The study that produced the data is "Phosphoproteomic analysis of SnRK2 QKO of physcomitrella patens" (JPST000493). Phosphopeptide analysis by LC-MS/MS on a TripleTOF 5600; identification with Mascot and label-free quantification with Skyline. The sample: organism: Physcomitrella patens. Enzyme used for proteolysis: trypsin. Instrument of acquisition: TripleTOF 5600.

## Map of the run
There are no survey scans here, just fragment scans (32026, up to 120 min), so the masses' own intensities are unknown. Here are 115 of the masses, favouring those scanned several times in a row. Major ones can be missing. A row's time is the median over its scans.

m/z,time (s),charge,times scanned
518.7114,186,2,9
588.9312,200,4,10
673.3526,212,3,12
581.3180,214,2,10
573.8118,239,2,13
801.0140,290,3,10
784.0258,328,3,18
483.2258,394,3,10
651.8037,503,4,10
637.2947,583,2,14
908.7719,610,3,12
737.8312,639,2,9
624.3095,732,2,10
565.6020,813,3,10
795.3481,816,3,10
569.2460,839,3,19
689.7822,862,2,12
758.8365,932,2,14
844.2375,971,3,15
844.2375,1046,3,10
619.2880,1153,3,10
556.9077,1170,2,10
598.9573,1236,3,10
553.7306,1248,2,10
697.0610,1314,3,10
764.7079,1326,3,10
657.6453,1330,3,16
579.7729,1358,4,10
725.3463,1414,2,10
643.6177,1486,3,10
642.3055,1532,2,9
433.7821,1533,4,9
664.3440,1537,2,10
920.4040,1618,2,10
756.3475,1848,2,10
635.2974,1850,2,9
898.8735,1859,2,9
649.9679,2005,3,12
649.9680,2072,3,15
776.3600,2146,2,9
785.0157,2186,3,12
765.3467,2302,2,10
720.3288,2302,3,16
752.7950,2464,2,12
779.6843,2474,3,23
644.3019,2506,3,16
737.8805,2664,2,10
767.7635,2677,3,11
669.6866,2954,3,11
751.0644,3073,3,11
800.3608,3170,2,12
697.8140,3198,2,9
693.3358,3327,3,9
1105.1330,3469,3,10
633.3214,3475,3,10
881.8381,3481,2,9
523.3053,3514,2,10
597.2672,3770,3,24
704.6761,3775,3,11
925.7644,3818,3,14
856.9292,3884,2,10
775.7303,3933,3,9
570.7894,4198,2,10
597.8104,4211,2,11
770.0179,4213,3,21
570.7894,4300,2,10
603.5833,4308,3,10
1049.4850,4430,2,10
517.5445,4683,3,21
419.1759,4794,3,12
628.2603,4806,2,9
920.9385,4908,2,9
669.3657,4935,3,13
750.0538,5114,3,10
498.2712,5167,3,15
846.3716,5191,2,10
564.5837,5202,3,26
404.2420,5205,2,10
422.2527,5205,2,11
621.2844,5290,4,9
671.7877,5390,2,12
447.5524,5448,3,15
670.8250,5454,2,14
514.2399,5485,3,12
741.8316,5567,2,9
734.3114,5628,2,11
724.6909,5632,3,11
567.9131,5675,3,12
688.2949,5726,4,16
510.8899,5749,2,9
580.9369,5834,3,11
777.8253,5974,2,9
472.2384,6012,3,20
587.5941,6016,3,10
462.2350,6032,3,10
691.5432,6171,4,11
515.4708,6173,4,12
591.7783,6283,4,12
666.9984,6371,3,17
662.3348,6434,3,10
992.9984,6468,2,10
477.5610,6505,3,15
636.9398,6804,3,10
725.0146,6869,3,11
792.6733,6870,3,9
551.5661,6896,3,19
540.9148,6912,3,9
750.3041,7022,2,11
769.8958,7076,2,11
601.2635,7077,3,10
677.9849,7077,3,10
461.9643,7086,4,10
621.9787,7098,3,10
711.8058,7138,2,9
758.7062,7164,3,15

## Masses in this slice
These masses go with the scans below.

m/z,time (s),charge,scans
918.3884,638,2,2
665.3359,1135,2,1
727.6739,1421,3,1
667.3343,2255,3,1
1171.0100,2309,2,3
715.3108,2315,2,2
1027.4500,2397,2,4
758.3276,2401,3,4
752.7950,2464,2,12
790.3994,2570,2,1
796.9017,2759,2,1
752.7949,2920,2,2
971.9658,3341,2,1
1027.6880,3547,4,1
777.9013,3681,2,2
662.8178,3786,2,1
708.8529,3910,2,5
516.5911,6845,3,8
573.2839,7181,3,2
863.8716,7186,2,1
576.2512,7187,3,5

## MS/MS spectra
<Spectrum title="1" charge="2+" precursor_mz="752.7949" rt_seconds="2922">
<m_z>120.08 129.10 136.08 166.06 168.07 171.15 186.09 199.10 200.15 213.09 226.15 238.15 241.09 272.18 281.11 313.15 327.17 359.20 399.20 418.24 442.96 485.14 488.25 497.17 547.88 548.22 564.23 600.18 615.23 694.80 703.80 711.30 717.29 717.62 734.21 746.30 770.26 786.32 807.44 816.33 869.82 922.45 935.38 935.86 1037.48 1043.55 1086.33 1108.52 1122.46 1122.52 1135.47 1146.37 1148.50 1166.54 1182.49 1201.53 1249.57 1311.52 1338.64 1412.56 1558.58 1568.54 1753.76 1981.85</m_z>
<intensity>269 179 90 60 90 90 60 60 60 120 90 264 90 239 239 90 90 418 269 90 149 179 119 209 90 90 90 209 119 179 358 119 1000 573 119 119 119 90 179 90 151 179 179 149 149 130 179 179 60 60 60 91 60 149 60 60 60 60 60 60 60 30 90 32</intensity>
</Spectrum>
Best hit: (+42.01)-S(+79.97)EEDDSTLFSPR
P(correct): 90%
Interpreted peaks:
mz,ion
120.08,Imm-F
359.20,y3
485.14,b4-H3PO4
488.25,y4-H2O
600.18,b5-H3PO4
703.80,prec-H3PO4++
807.44,y7
922.45,y8
1037.48,y9
1146.37,b9
1148.50,y10-H2O
1166.54,y10

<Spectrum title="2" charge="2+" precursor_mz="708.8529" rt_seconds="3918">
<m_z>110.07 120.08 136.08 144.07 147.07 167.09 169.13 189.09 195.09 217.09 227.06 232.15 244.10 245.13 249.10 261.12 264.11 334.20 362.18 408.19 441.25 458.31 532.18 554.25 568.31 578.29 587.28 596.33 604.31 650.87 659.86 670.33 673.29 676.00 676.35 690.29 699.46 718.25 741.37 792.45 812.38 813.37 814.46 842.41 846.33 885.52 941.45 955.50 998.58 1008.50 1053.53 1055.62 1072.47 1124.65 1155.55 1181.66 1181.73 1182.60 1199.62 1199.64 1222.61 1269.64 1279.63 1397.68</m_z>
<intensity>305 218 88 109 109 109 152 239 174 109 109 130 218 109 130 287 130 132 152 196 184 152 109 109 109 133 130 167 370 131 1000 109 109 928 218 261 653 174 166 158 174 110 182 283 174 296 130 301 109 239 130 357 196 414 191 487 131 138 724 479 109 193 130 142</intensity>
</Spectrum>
Best hit: HGS(+79.97)GLADQLLLGR
P(correct): 99%
Interpreted peaks:
mz,ion
110.07,Imm-H
167.09,a2
195.09,b2
232.15,y2
264.11,b3-H3PO4
458.31,y4
532.18,b5
659.86,prec-H3PO4++
699.46,y6
718.25,b7
814.46,y7
885.52,y8
998.58,y9
1055.62,y10
1072.47,b10
1124.65,y11-H3PO4
1181.66,y12-H3PO4
1222.61,y11
1279.63,y12

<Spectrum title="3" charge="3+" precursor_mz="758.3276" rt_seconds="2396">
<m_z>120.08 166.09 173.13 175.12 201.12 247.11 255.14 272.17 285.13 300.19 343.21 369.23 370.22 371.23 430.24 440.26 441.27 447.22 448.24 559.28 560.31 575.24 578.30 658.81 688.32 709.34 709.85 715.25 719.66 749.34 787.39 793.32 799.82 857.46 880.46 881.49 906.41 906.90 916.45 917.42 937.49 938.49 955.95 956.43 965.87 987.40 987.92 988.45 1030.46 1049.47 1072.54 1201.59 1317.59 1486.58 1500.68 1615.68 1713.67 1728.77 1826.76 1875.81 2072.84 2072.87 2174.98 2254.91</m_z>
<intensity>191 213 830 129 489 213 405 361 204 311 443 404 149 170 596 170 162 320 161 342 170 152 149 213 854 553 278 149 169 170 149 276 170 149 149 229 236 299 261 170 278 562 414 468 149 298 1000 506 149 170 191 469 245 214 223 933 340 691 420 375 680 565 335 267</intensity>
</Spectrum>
Best hit: TVVM(+15.99)IDS(+79.97)DDEREVEESAPR
P(correct): 99%
Interpreted peaks:
mz,ion
173.13,a2
175.12,y1
201.12,b2
247.11,int. VM(+15.99)
255.14,y2-NH3
272.17,y2
300.19,b3
343.21,y3
430.24,y4
447.22,b4
559.28,y5
560.31,b5
658.81,y11++
688.32,y6
787.39,y7
793.32,b13++
799.82,y13++
916.45,y8
965.87,b16++
987.40,y16++
1072.54,y9
1201.59,y10
1486.58,b12
1500.68,y13-H3PO4
1615.68,y14-H3PO4
1713.67,y14
1728.77,y15-H3PO4
1826.76,y15
1875.81,y16-H3PO4
2072.84,y17

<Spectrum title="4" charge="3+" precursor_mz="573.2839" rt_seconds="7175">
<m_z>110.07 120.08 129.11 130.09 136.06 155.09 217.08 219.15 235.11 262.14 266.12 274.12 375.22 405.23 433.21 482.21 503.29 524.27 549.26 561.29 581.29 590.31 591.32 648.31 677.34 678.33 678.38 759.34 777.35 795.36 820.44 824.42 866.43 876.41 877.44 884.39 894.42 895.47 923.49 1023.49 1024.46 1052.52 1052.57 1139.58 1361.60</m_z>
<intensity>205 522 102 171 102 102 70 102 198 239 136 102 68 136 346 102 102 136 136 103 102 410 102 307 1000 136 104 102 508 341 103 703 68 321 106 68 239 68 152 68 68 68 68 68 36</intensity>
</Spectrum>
Best hit: EAIHQSEVFSSQIDK
P(correct): 99%
Interpreted peaks:
mz,ion
110.07,Imm-H
120.08,Imm-F
130.09,y1-NH3
217.08,int. SE
235.11,int. FS
262.14,y2
375.22,y3
503.29,y4
561.29,b5-H2O
590.31,y5
648.31,b6-H2O
677.34,y6
777.35,b7-H2O
795.36,b7
824.42,y7
866.43,a8
876.41,b8-H2O
894.42,b8
923.49,y8
1023.49,b9-H2O
1024.46,b9-NH3
1052.52,y9

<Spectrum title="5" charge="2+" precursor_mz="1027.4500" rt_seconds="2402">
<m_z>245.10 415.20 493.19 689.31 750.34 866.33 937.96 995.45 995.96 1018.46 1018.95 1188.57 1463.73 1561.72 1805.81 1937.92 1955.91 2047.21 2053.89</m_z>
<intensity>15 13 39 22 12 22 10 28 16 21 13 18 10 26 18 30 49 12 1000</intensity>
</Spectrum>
Best hit: (-17.03)-QHPM(+15.99)PVSVEAIGSSSS(+79.97)SFK
P(correct): 15%
Alternatives: (-17.03)-QHPM(+15.99)PVSVEAIGSSSSS(+79.97)FK (15%); (-17.03)-QHPM(+15.99)PVSVEAIGSSS(+79.97)SSFK (10%); (-17.03)-QHPM(+15.99)PVSVEAIGSS(+79.97)SSSFK (10%)
Too few site-determining ions to place the modification firmly.
Interpreted peaks (first sequence):
mz,ion
493.19,b4
689.31,b6
866.33,y8
995.45,prec-CH4SO++
1018.46,prec-H2O++
1018.95,prec-NH3++
1188.57,b11
1463.73,y15-H3PO4
1561.72,y15
1805.81,y17
2053.89,prec

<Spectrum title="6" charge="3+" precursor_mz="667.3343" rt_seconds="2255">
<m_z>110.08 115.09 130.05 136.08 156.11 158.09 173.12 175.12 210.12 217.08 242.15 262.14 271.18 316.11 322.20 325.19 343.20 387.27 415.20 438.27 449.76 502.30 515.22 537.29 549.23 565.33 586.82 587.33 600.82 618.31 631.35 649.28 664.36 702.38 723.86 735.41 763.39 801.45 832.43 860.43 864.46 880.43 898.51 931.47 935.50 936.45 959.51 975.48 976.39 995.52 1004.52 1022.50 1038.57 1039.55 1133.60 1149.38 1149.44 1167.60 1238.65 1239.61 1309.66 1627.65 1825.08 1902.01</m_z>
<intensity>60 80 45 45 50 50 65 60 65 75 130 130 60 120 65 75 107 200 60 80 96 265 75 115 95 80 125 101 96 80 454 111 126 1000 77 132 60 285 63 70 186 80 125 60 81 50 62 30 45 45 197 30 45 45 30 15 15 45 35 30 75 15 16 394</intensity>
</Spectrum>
Best hit: AAVTLHAAEAS(+79.97)PVAEDVIR
P(correct): 99%
Interpreted peaks:
mz,ion
175.12,y1
242.15,b3
271.18,y2-NH3
325.19,b4-H2O
343.20,b4
387.27,y3
438.27,b5-H2O
449.76,y8++
502.30,y4
600.82,b13-H3PO4++
631.35,y5
702.38,y6
723.86,y14-H3PO4++
735.41,b8
801.45,y7
864.46,b9
898.51,y8
935.50,b10
1004.52,b11-H3PO4
1038.57,y10-H3PO4
1167.60,y11-H3PO4
1238.65,y12-H3PO4
1309.66,y13-H3PO4

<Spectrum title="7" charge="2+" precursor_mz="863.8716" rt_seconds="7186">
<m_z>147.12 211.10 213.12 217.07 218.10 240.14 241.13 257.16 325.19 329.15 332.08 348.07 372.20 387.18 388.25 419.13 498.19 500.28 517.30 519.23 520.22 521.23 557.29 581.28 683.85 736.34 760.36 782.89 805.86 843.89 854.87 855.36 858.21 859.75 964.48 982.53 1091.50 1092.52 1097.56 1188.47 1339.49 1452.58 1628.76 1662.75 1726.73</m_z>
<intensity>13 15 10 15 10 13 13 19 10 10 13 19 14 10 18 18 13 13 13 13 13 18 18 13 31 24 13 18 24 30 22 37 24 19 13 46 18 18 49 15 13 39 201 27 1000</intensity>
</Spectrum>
Best hit: M(+15.99)DS(+79.97)SLDTHNIELQK
P(correct): 55%
Alternatives: M(+15.99)DSS(+79.97)LDTHNIELQK (35%)
Too few site-determining ions to place the modification firmly.
Interpreted peaks (first sequence):
mz,ion
257.16,y2-H2O
388.25,y3
517.30,y4
683.85,y12-H3PO4++
854.87,prec-H2O++
855.36,prec-NH3++
982.53,y8
1097.56,y9
1339.49,b11
1452.58,b12
1726.73,prec

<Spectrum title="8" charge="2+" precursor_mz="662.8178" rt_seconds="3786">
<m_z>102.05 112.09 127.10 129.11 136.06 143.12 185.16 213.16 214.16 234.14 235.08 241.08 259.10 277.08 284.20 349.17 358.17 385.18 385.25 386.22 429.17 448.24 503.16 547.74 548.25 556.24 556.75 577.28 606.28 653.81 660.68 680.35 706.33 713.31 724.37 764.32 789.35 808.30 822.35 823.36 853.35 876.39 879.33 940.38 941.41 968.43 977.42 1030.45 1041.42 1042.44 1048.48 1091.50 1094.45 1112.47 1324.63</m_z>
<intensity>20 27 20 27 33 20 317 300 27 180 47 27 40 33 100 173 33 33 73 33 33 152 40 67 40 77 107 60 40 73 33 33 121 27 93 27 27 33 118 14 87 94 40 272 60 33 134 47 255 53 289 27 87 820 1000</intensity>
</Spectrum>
Best hit: LVATSM(+15.99)EEVDSK
P(correct): 99%
Interpreted peaks:
mz,ion
102.05,Imm-E
185.16,a2
213.16,b2
234.14,y2
284.20,b3
349.17,y3
385.25,b4
448.24,y4
547.74,y10-H2O++
556.75,y10++
577.28,y5
606.28,y11++
653.81,prec-H2O++
706.33,y6
853.35,y7
940.38,y8
1041.42,y9
1048.48,y10-CH4SO
1091.50,b10
1094.45,y10-H2O
1112.47,y10
1324.63,prec

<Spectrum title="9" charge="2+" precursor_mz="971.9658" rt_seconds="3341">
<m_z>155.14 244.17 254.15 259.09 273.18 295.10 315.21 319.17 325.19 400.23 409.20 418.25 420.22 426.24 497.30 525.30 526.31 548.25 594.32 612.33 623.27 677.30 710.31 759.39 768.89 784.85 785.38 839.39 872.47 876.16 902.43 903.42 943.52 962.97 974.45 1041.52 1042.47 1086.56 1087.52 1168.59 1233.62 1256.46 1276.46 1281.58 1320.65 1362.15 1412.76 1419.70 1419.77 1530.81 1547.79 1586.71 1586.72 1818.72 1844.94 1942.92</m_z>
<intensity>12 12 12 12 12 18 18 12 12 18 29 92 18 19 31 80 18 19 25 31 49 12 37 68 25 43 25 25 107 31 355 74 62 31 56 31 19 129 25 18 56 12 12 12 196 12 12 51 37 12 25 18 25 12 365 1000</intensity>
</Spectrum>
Best hit: T(+79.97)LTQVSFIAPQEQTGSR
P(correct): 95%
Interpreted peaks:
mz,ion
295.10,b2
319.17,y3
420.22,y4
426.24,b4-H3PO4
525.30,b5-H3PO4
612.33,b6-H3PO4
623.27,b5
710.31,b6
759.39,b7-H3PO4
872.47,b8-H3PO4
902.43,y8
943.52,b9-H3PO4
962.97,prec-H2O++
1041.52,b9
1086.56,y10
1233.62,y11
1320.65,y12
1419.70,y13
1547.79,y14
1942.92,prec

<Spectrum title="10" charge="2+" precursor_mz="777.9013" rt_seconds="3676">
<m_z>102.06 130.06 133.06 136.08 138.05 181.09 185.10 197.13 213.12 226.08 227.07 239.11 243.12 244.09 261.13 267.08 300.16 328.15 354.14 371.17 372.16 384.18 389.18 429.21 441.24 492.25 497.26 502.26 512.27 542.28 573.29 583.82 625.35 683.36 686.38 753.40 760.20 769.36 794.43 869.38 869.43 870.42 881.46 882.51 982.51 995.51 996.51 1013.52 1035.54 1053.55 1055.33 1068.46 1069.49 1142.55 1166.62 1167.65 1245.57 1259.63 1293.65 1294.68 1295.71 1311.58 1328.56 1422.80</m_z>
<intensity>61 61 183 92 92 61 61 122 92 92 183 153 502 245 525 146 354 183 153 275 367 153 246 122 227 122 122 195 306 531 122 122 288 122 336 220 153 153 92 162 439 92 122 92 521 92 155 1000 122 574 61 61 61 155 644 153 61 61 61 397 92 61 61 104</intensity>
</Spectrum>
Best hit: IGELEPTELAIQQN
P(correct): 99%
Interpreted peaks:
mz,ion
102.06,Imm-E
133.06,y1
244.09,y2-NH3
300.16,b3
328.15,int. EPT
371.17,y3-H2O
372.16,y3-NH3
389.18,y3
441.24,int. AIQQ
502.26,y4
512.27,int. PTELA
542.28,b5
573.29,y5
625.35,int. PTELAI
686.38,y6
869.43,b8
982.51,b9
995.51,y9-H2O
996.51,y9-NH3
1013.52,y9
1035.54,b10-H2O
1053.55,b10
1142.55,y10
1166.62,b11
1294.68,b12

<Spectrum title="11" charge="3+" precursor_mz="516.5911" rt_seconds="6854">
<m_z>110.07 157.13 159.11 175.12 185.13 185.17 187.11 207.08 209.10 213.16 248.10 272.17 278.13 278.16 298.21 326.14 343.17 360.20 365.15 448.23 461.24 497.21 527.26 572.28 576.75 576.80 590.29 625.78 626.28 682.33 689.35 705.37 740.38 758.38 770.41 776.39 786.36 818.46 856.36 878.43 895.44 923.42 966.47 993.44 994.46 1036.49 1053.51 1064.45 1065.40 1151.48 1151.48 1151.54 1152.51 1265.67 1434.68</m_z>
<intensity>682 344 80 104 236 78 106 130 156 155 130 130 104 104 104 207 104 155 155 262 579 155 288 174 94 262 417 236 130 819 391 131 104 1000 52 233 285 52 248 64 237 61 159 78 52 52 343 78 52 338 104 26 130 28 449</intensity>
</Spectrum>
Best hit: IAIVSAHS(+79.97)VETGQR
P(correct): 99%
Interpreted peaks:
mz,ion
110.07,Imm-H
175.12,y1
185.13,b2
187.11,int. VS
209.10,int. AH
213.16,int. IV
298.21,b3
343.17,y3-NH3
360.20,y3
448.23,y8-H3PO4++
461.24,y4
497.21,y8++
527.26,y10-H3PO4++
572.28,y5-H2O
576.80,y11-H3PO4++
590.29,y5
625.78,y11++
682.33,y12++
689.35,y6
758.38,y7-H3PO4
856.36,y7
895.44,y8-H3PO4
966.47,y9-H3PO4
1053.51,y10-H3PO4
1064.45,y9
1151.48,y10
1265.67,y12-H3PO4
1434.68,y13

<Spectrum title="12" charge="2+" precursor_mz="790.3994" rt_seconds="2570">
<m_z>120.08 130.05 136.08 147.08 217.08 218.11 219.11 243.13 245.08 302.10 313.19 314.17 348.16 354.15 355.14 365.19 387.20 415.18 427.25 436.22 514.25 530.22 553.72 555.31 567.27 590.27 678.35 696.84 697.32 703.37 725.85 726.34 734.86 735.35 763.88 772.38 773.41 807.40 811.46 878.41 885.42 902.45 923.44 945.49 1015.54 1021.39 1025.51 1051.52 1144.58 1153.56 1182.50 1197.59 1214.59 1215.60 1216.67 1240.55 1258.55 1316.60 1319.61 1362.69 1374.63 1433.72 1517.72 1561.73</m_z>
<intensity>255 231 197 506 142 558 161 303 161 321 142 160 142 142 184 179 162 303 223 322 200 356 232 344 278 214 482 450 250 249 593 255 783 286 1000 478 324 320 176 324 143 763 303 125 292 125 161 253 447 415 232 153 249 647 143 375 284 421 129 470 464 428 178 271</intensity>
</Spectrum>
Best hit: LELAQFAELEAFAQ
P(correct): 90%
Interpreted peaks:
mz,ion
120.08,Imm-F
130.05,y1-NH3
147.08,y1
218.11,y2
219.11,int. FA
243.13,b2
314.17,int. ELA
348.16,y3-NH3
365.19,y3
427.25,b4
436.22,y4
555.31,b5
678.35,y6
773.41,b7
807.40,y7
878.41,y8
902.45,b8
1015.54,b9
1025.51,y9
1144.58,b10
1153.56,y10
1215.60,b11
1362.69,b12
1433.72,b13

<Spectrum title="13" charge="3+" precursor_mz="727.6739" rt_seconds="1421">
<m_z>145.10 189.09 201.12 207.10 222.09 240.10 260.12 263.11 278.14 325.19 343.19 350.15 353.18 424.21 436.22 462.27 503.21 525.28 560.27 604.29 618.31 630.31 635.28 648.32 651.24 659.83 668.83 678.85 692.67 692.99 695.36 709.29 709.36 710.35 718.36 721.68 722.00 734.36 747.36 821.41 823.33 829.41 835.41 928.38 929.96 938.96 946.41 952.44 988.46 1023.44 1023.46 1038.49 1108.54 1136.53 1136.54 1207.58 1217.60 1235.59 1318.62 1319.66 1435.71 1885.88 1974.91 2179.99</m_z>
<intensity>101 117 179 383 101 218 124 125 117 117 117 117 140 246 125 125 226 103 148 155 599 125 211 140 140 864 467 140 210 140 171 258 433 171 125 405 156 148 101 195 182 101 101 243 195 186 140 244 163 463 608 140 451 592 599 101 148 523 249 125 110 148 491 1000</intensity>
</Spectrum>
Best hit: VTSTHHASSDLVTVTS(+79.97)SLATS
P(correct): 55%
Alternatives: VTSTHHASSDLVTVTSS(+79.97)LATS (25%); VTSTHHASSDLVTVT(+79.97)SSLATS (15%)
Too few site-determining ions to place the modification firmly.
Interpreted peaks (first sequence):
mz,ion
189.09,y2-H2O
201.12,b2
260.12,y3-H2O
278.14,y3
503.21,b10-H2O++
618.31,b12++
648.32,y7-H3PO4
659.83,b13-H2O++
668.83,b13++
709.36,b14-H2O++
718.36,b14++
721.68,prec-H2O+++
722.00,prec-NH3+++
734.36,b7
938.96,b19-H3PO4++
946.41,y9
952.44,b18++
1023.46,b10
1038.49,b20++
1108.54,a11
1136.53,b11
1217.60,b12-H2O
1235.59,b12
1318.62,b13-H2O
1435.71,b14
1885.88,b18-H2O
1974.91,b19

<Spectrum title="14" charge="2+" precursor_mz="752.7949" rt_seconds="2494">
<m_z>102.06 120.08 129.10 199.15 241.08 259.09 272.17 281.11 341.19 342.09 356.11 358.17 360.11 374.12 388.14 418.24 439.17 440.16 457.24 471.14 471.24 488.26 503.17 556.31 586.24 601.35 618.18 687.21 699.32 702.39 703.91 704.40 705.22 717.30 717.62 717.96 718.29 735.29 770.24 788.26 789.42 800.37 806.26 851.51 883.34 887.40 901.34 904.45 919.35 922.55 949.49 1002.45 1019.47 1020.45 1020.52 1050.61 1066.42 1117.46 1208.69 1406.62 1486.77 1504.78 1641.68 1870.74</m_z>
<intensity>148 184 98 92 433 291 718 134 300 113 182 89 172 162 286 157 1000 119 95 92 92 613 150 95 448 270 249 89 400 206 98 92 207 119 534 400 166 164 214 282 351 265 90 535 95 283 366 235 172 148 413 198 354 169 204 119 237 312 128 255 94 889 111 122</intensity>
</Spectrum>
Best hit: (+42.01)-SEEDDSTLFS(+79.97)PR
P(correct): 99%
Interpreted peaks:
mz,ion
102.06,a1
120.08,Imm-F
241.08,b2-H2O
259.09,b2
272.17,y2
341.19,y3-H3PO4
342.09,int. EDD-H2O
360.11,int. EDD
374.12,int. EED
388.14,b3
439.17,y3
488.26,y4-H3PO4
503.17,b4
586.24,y4
601.35,y5-H3PO4
618.18,b5
687.21,b6-H2O
699.32,y5
702.39,y6-H3PO4
705.22,b6
788.26,b7-H2O
789.42,y7-H3PO4
800.37,y6
806.26,b7
887.40,y7
901.34,b8-H2O
904.45,y8-H3PO4
919.35,b8
1019.47,y9-H3PO4
1066.42,b9
1117.46,y9

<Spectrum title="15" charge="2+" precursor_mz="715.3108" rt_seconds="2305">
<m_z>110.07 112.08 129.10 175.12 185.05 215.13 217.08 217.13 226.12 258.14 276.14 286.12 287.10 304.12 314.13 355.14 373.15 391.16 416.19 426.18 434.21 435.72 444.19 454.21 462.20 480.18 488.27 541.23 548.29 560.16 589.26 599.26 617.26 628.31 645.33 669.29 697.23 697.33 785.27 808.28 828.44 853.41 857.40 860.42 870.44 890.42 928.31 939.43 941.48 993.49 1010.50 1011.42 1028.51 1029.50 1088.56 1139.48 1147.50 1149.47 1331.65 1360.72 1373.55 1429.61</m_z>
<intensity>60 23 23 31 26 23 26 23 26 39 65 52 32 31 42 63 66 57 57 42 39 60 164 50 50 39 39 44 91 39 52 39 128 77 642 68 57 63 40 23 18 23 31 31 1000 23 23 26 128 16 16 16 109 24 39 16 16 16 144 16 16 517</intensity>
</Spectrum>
Best hit: SS(+79.97)FSAPQPPFER
P(correct): 55%
Alternatives: S(+79.97)SFSAPQPPFER (40%)
Too few site-determining ions to place the modification firmly.
Interpreted peaks (first sequence):
mz,ion
175.12,y1
226.12,int. PQ
304.12,b3-H3PO4
391.16,b4-H3PO4
434.21,y3-NH3
435.72,y7++
462.20,b5-H3PO4
548.29,y4
628.31,y5-NH3
645.33,y5
853.41,y7-NH3
870.44,y7
941.48,y8
1010.50,y9-H2O
1028.51,y9
1429.61,prec

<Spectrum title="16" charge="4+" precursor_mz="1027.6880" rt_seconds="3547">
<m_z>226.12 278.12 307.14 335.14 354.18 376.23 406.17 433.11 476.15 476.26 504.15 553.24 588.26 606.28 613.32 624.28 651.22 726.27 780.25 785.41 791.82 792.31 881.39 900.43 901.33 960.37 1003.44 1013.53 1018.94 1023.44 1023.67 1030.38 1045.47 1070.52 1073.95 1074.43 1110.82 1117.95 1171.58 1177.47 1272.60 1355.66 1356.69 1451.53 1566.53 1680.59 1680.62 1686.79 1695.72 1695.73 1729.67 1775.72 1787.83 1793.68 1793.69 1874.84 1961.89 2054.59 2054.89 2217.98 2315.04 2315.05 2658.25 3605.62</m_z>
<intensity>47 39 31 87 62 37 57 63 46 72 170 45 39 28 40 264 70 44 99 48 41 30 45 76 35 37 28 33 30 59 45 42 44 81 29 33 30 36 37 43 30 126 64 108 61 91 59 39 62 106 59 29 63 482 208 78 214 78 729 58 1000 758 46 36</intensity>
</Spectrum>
Best hit: (-17.03)-QPS(+79.97)GAFESSHM(+15.99)GGVDGGLPQQSSTGC(+57.02)NPSTGIDTAHGPFR
P(correct): 99%
Interpreted peaks:
mz,ion
226.12,int. PQ
278.12,b3-H3PO4
335.14,b4-H3PO4
354.18,int. PQQ
406.17,b5-H3PO4
433.11,b4
476.15,a5
476.26,y4
504.15,b5
553.24,b6-H3PO4
613.32,y5
651.22,b6
726.27,b14++
780.25,b7
785.41,y7
791.82,b17-H3PO4++
900.43,y8
1013.53,y9
1023.44,prec-NH3++++
1045.47,y20++
1070.52,y10
1073.95,b21++
1171.58,y11
1355.66,y13
1451.53,b14
1566.53,b15
1680.59,b17
1686.79,y16
1695.72,b18-H3PO4
1787.83,y17
1793.68,b18
1874.84,y18
1961.89,y19
2217.98,y21
2315.05,y22

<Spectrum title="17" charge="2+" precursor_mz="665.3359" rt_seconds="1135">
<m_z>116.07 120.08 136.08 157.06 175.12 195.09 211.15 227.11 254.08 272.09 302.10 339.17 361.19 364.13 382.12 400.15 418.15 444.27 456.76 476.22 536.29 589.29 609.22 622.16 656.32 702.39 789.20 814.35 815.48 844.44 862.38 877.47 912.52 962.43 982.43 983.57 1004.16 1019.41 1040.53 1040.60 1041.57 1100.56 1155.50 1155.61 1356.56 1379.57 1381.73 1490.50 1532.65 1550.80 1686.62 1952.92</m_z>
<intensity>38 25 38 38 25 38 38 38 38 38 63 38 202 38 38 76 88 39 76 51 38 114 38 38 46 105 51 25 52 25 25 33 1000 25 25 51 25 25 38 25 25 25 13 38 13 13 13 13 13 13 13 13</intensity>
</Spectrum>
Best hit: SSDGAPLILDGER
P(correct): 99%
Interpreted peaks:
mz,ion
175.12,y1
211.15,int. PL
272.09,b3-H2O
361.19,y3
400.15,b5-H2O
418.15,b5
456.76,y8++
476.22,y4
589.29,y5
656.32,prec-H2O++
702.39,y6
815.48,y7
912.52,y8
983.57,y9
1040.60,y10
1155.61,y11

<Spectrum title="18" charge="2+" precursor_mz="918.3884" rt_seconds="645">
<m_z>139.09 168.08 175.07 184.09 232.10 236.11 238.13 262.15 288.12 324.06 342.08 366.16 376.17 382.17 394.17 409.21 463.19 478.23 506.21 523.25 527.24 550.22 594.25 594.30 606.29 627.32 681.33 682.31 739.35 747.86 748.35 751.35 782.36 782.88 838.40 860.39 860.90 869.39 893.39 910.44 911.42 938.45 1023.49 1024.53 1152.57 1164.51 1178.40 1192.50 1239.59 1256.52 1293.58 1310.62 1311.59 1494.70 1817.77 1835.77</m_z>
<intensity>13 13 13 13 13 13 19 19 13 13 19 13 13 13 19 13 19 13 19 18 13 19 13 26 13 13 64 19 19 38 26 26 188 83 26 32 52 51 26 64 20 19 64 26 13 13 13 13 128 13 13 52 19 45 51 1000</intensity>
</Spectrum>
Best hit: SSS(+79.97)PSASELQTSANFDK
P(correct): 70%
Alternatives: S(+79.97)SSPSASELQTSANFDK (20%); SS(+79.97)SPSASELQTSANFDK (5%)
Too few site-determining ions to place the modification firmly.
Interpreted peaks (first sequence):
mz,ion
175.07,b2
288.12,int. ASE
324.06,b3-H2O
342.08,b3
409.21,y3
523.25,y4
594.30,y5
681.33,y6
739.35,y14-NH3++
747.86,y14++
782.36,y7
869.39,prec-H3PO4++
893.39,y8-NH3
910.44,y8
1152.57,y10
1239.59,y11
1293.58,y12-NH3
1310.62,y12
1494.70,y14

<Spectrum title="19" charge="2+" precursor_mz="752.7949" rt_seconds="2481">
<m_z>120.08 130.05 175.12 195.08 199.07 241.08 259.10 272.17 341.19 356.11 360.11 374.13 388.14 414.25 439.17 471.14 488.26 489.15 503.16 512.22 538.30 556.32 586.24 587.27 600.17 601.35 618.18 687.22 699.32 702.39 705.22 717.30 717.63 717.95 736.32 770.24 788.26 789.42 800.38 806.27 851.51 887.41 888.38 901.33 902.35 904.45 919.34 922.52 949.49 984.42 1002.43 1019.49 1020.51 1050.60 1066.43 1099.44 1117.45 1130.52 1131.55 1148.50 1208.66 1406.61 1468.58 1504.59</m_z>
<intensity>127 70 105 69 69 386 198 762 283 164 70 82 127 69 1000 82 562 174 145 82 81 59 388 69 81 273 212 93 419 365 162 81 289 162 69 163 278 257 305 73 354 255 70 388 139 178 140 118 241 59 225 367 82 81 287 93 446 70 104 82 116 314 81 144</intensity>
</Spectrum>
Same precursor as scan 14 and at about the same time. Shared peaks include scan 14's b9, y2, y3, y4, y5, y6, y7 and y9.
Best hit: (+42.01)-SEEDDSTLFS(+79.97)PR
P(correct): 99%
Interpreted peaks:
mz,ion
120.08,Imm-F
130.05,b1
241.08,b2-H2O
259.10,b2
272.17,y2
341.19,y3-H3PO4
360.11,int. EDD
388.14,b3
439.17,y3
488.26,y4-H3PO4
489.15,int. EEDD
503.16,b4
586.24,y4
600.17,b5-H2O
601.35,y5-H3PO4
618.18,b5
687.22,b6-H2O
699.32,y5
702.39,y6-H3PO4
705.22,b6
788.26,b7-H2O
789.42,y7-H3PO4
800.38,y6
806.27,b7
887.41,y7
901.33,b8-H2O
904.45,y8-H3PO4
919.34,b8
984.42,y8-H2O
1002.43,y8
1019.49,y9-H3PO4
1066.43,b9
1099.44,y9-H2O
1117.45,y9
1148.50,y10-H3PO4
1504.59,prec

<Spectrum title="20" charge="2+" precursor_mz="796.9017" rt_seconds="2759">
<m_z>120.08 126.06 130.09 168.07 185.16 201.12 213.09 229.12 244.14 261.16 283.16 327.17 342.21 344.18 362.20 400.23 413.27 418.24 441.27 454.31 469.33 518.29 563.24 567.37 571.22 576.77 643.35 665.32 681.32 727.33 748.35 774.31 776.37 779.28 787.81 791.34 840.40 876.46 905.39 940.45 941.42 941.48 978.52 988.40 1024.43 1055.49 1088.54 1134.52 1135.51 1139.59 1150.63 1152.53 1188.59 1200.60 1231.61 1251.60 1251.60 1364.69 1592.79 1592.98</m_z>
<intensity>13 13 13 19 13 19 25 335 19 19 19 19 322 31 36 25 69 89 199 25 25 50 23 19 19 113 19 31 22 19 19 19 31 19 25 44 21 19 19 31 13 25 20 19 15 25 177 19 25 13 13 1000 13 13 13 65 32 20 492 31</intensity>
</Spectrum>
Best hit: VEIVPDFQM(+15.99)GVTNK
P(correct): 99%
Interpreted peaks:
mz,ion
120.08,Imm-F
130.09,y1-NH3
201.12,a2
213.09,int. PD
229.12,b2
261.16,y2
342.21,b3
362.20,y3
413.27,a4
441.27,b4
518.29,y5
576.77,y10++
665.32,y6
776.37,y7-NH3
876.46,y8-CH4SO
940.45,y8
1055.49,y9
1088.54,y10-CH4SO
1134.52,y10-H2O
1135.51,y10-NH3
1152.53,y10
1231.61,b11
1251.60,y11
1364.69,y12
1592.79,prec

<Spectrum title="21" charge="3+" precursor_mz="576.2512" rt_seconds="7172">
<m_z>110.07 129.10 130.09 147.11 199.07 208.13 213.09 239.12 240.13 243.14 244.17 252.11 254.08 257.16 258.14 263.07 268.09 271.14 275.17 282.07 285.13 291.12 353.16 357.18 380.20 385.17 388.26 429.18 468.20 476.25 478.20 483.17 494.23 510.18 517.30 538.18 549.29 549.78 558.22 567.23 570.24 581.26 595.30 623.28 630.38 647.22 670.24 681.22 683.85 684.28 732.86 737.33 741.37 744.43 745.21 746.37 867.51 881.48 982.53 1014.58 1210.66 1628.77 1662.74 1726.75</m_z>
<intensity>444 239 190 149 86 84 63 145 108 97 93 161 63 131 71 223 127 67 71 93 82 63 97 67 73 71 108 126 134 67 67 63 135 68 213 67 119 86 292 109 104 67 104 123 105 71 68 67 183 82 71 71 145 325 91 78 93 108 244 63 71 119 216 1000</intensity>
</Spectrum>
Best hit: M(+15.99)DSS(+79.97)LDTHNIELQK
P(correct): 60%
Alternatives: M(+15.99)DS(+79.97)SLDTHNIELQK (35%)
Too few site-determining ions to place the modification firmly.
Interpreted peaks (first sequence):
mz,ion
110.07,Imm-H
129.10,y1-H2O
130.09,y1-NH3
147.11,y1
258.14,y2-NH3
263.07,b2
275.17,y2
353.16,int. THN
357.18,int. NIE
388.26,y3
483.17,b8-H2O++
517.30,y4
549.29,y9++
570.24,prec-H2O+++
630.38,y5
670.24,b11++
683.85,y12-H3PO4++
741.37,y13-H3PO4++
744.43,y6
745.21,b6
881.48,y7
982.53,y8
1210.66,y10
1726.75,prec

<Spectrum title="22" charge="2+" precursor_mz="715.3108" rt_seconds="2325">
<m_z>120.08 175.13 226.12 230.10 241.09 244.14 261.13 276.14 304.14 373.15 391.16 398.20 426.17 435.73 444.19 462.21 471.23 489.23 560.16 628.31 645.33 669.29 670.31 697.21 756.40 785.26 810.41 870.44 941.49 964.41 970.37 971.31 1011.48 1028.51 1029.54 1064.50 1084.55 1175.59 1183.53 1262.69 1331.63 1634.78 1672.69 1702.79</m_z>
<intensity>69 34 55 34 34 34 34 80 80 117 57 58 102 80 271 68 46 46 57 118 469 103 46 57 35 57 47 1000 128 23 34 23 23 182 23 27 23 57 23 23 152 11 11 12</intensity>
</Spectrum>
Best hit: S(+79.97)SFSAPQPPFER
P(correct): 65%
Alternatives: SS(+79.97)FSAPQPPFER (25%)
Too few site-determining ions to place the modification firmly.
Interpreted peaks (first sequence):
mz,ion
120.08,Imm-F
226.12,int. PQ
391.16,b4-H3PO4
435.73,y7++
628.31,y5-NH3
645.33,y5
870.44,y7
941.49,y8
1011.48,y9-NH3
1028.51,y9
1175.59,y10

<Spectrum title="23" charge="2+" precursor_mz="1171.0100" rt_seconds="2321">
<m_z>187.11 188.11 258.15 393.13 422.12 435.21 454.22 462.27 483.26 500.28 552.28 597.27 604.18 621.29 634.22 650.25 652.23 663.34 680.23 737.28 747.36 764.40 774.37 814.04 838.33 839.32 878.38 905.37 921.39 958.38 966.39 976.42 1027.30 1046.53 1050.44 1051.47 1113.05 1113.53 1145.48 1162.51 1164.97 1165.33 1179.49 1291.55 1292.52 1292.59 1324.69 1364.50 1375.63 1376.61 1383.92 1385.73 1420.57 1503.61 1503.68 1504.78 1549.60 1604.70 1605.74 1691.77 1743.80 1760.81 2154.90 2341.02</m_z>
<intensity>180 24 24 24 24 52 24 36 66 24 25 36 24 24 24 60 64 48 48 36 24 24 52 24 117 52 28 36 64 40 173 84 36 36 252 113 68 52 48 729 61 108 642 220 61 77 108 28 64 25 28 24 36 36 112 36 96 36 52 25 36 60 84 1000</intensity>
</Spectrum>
Best hit: AVISEYEEEEPVQTSS(+79.97)PQAPA
P(correct): 98%
Interpreted peaks:
mz,ion
187.11,y2
258.15,y3
483.26,y5
500.28,b5
552.28,y6-H3PO4
650.25,y6
663.34,b6
737.28,y7
774.37,b7-H2O
838.33,y8
966.39,y9
1050.44,b9
1145.48,y11-NH3
1162.51,y11
1179.49,b10
1291.55,y12
1375.63,b12
1420.57,y13
1503.68,b13
1691.77,b15
1743.80,y16-H3PO4
1760.81,b16-H3PO4
2154.90,b19

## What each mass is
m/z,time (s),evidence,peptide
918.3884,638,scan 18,SSS(+79.97)PSASELQTSANFDK (site uncertain)
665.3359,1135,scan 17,SSDGAPLILDGER
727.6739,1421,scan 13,VTSTHHASSDLVTVTS(+79.97)SLATS (site uncertain)
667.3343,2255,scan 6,AAVTLHAAEAS(+79.97)PVAEDVIR
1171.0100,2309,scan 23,AVISEYEEEEPVQTSS(+79.97)PQAPA
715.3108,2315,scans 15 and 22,S(+79.97)SFSAPQPPFER (site uncertain)
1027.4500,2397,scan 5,(-17.03)-QHPM(+15.99)PVSVEAIGSSSS(+79.97)SFK (only a guess)
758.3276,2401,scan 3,TVVM(+15.99)IDS(+79.97)DDEREVEESAPR
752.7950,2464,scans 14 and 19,(+42.01)-SEEDDSTLFS(+79.97)PR
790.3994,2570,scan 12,LELAQFAELEAFAQ
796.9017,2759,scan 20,VEIVPDFQM(+15.99)GVTNK
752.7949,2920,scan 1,(+42.01)-S(+79.97)EEDDSTLFSPR
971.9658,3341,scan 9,T(+79.97)LTQVSFIAPQEQTGSR
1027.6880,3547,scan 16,(-17.03)-QPS(+79.97)GAFESSHM(+15.99)GGVDGGLPQQSSTGC(+57.02)NPSTGIDTAHGPFR
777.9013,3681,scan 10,IGELEPTELAIQQN
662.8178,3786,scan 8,LVATSM(+15.99)EEVDSK
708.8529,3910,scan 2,HGS(+79.97)GLADQLLLGR
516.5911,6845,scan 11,IAIVSAHS(+79.97)VETGQR
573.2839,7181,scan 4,EAIHQSEVFSSQIDK
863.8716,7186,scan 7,M(+15.99)DS(+79.97)SLDTHNIELQK (site uncertain)
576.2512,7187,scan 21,M(+15.99)DSS(+79.97)LDTHNIELQK (site uncertain)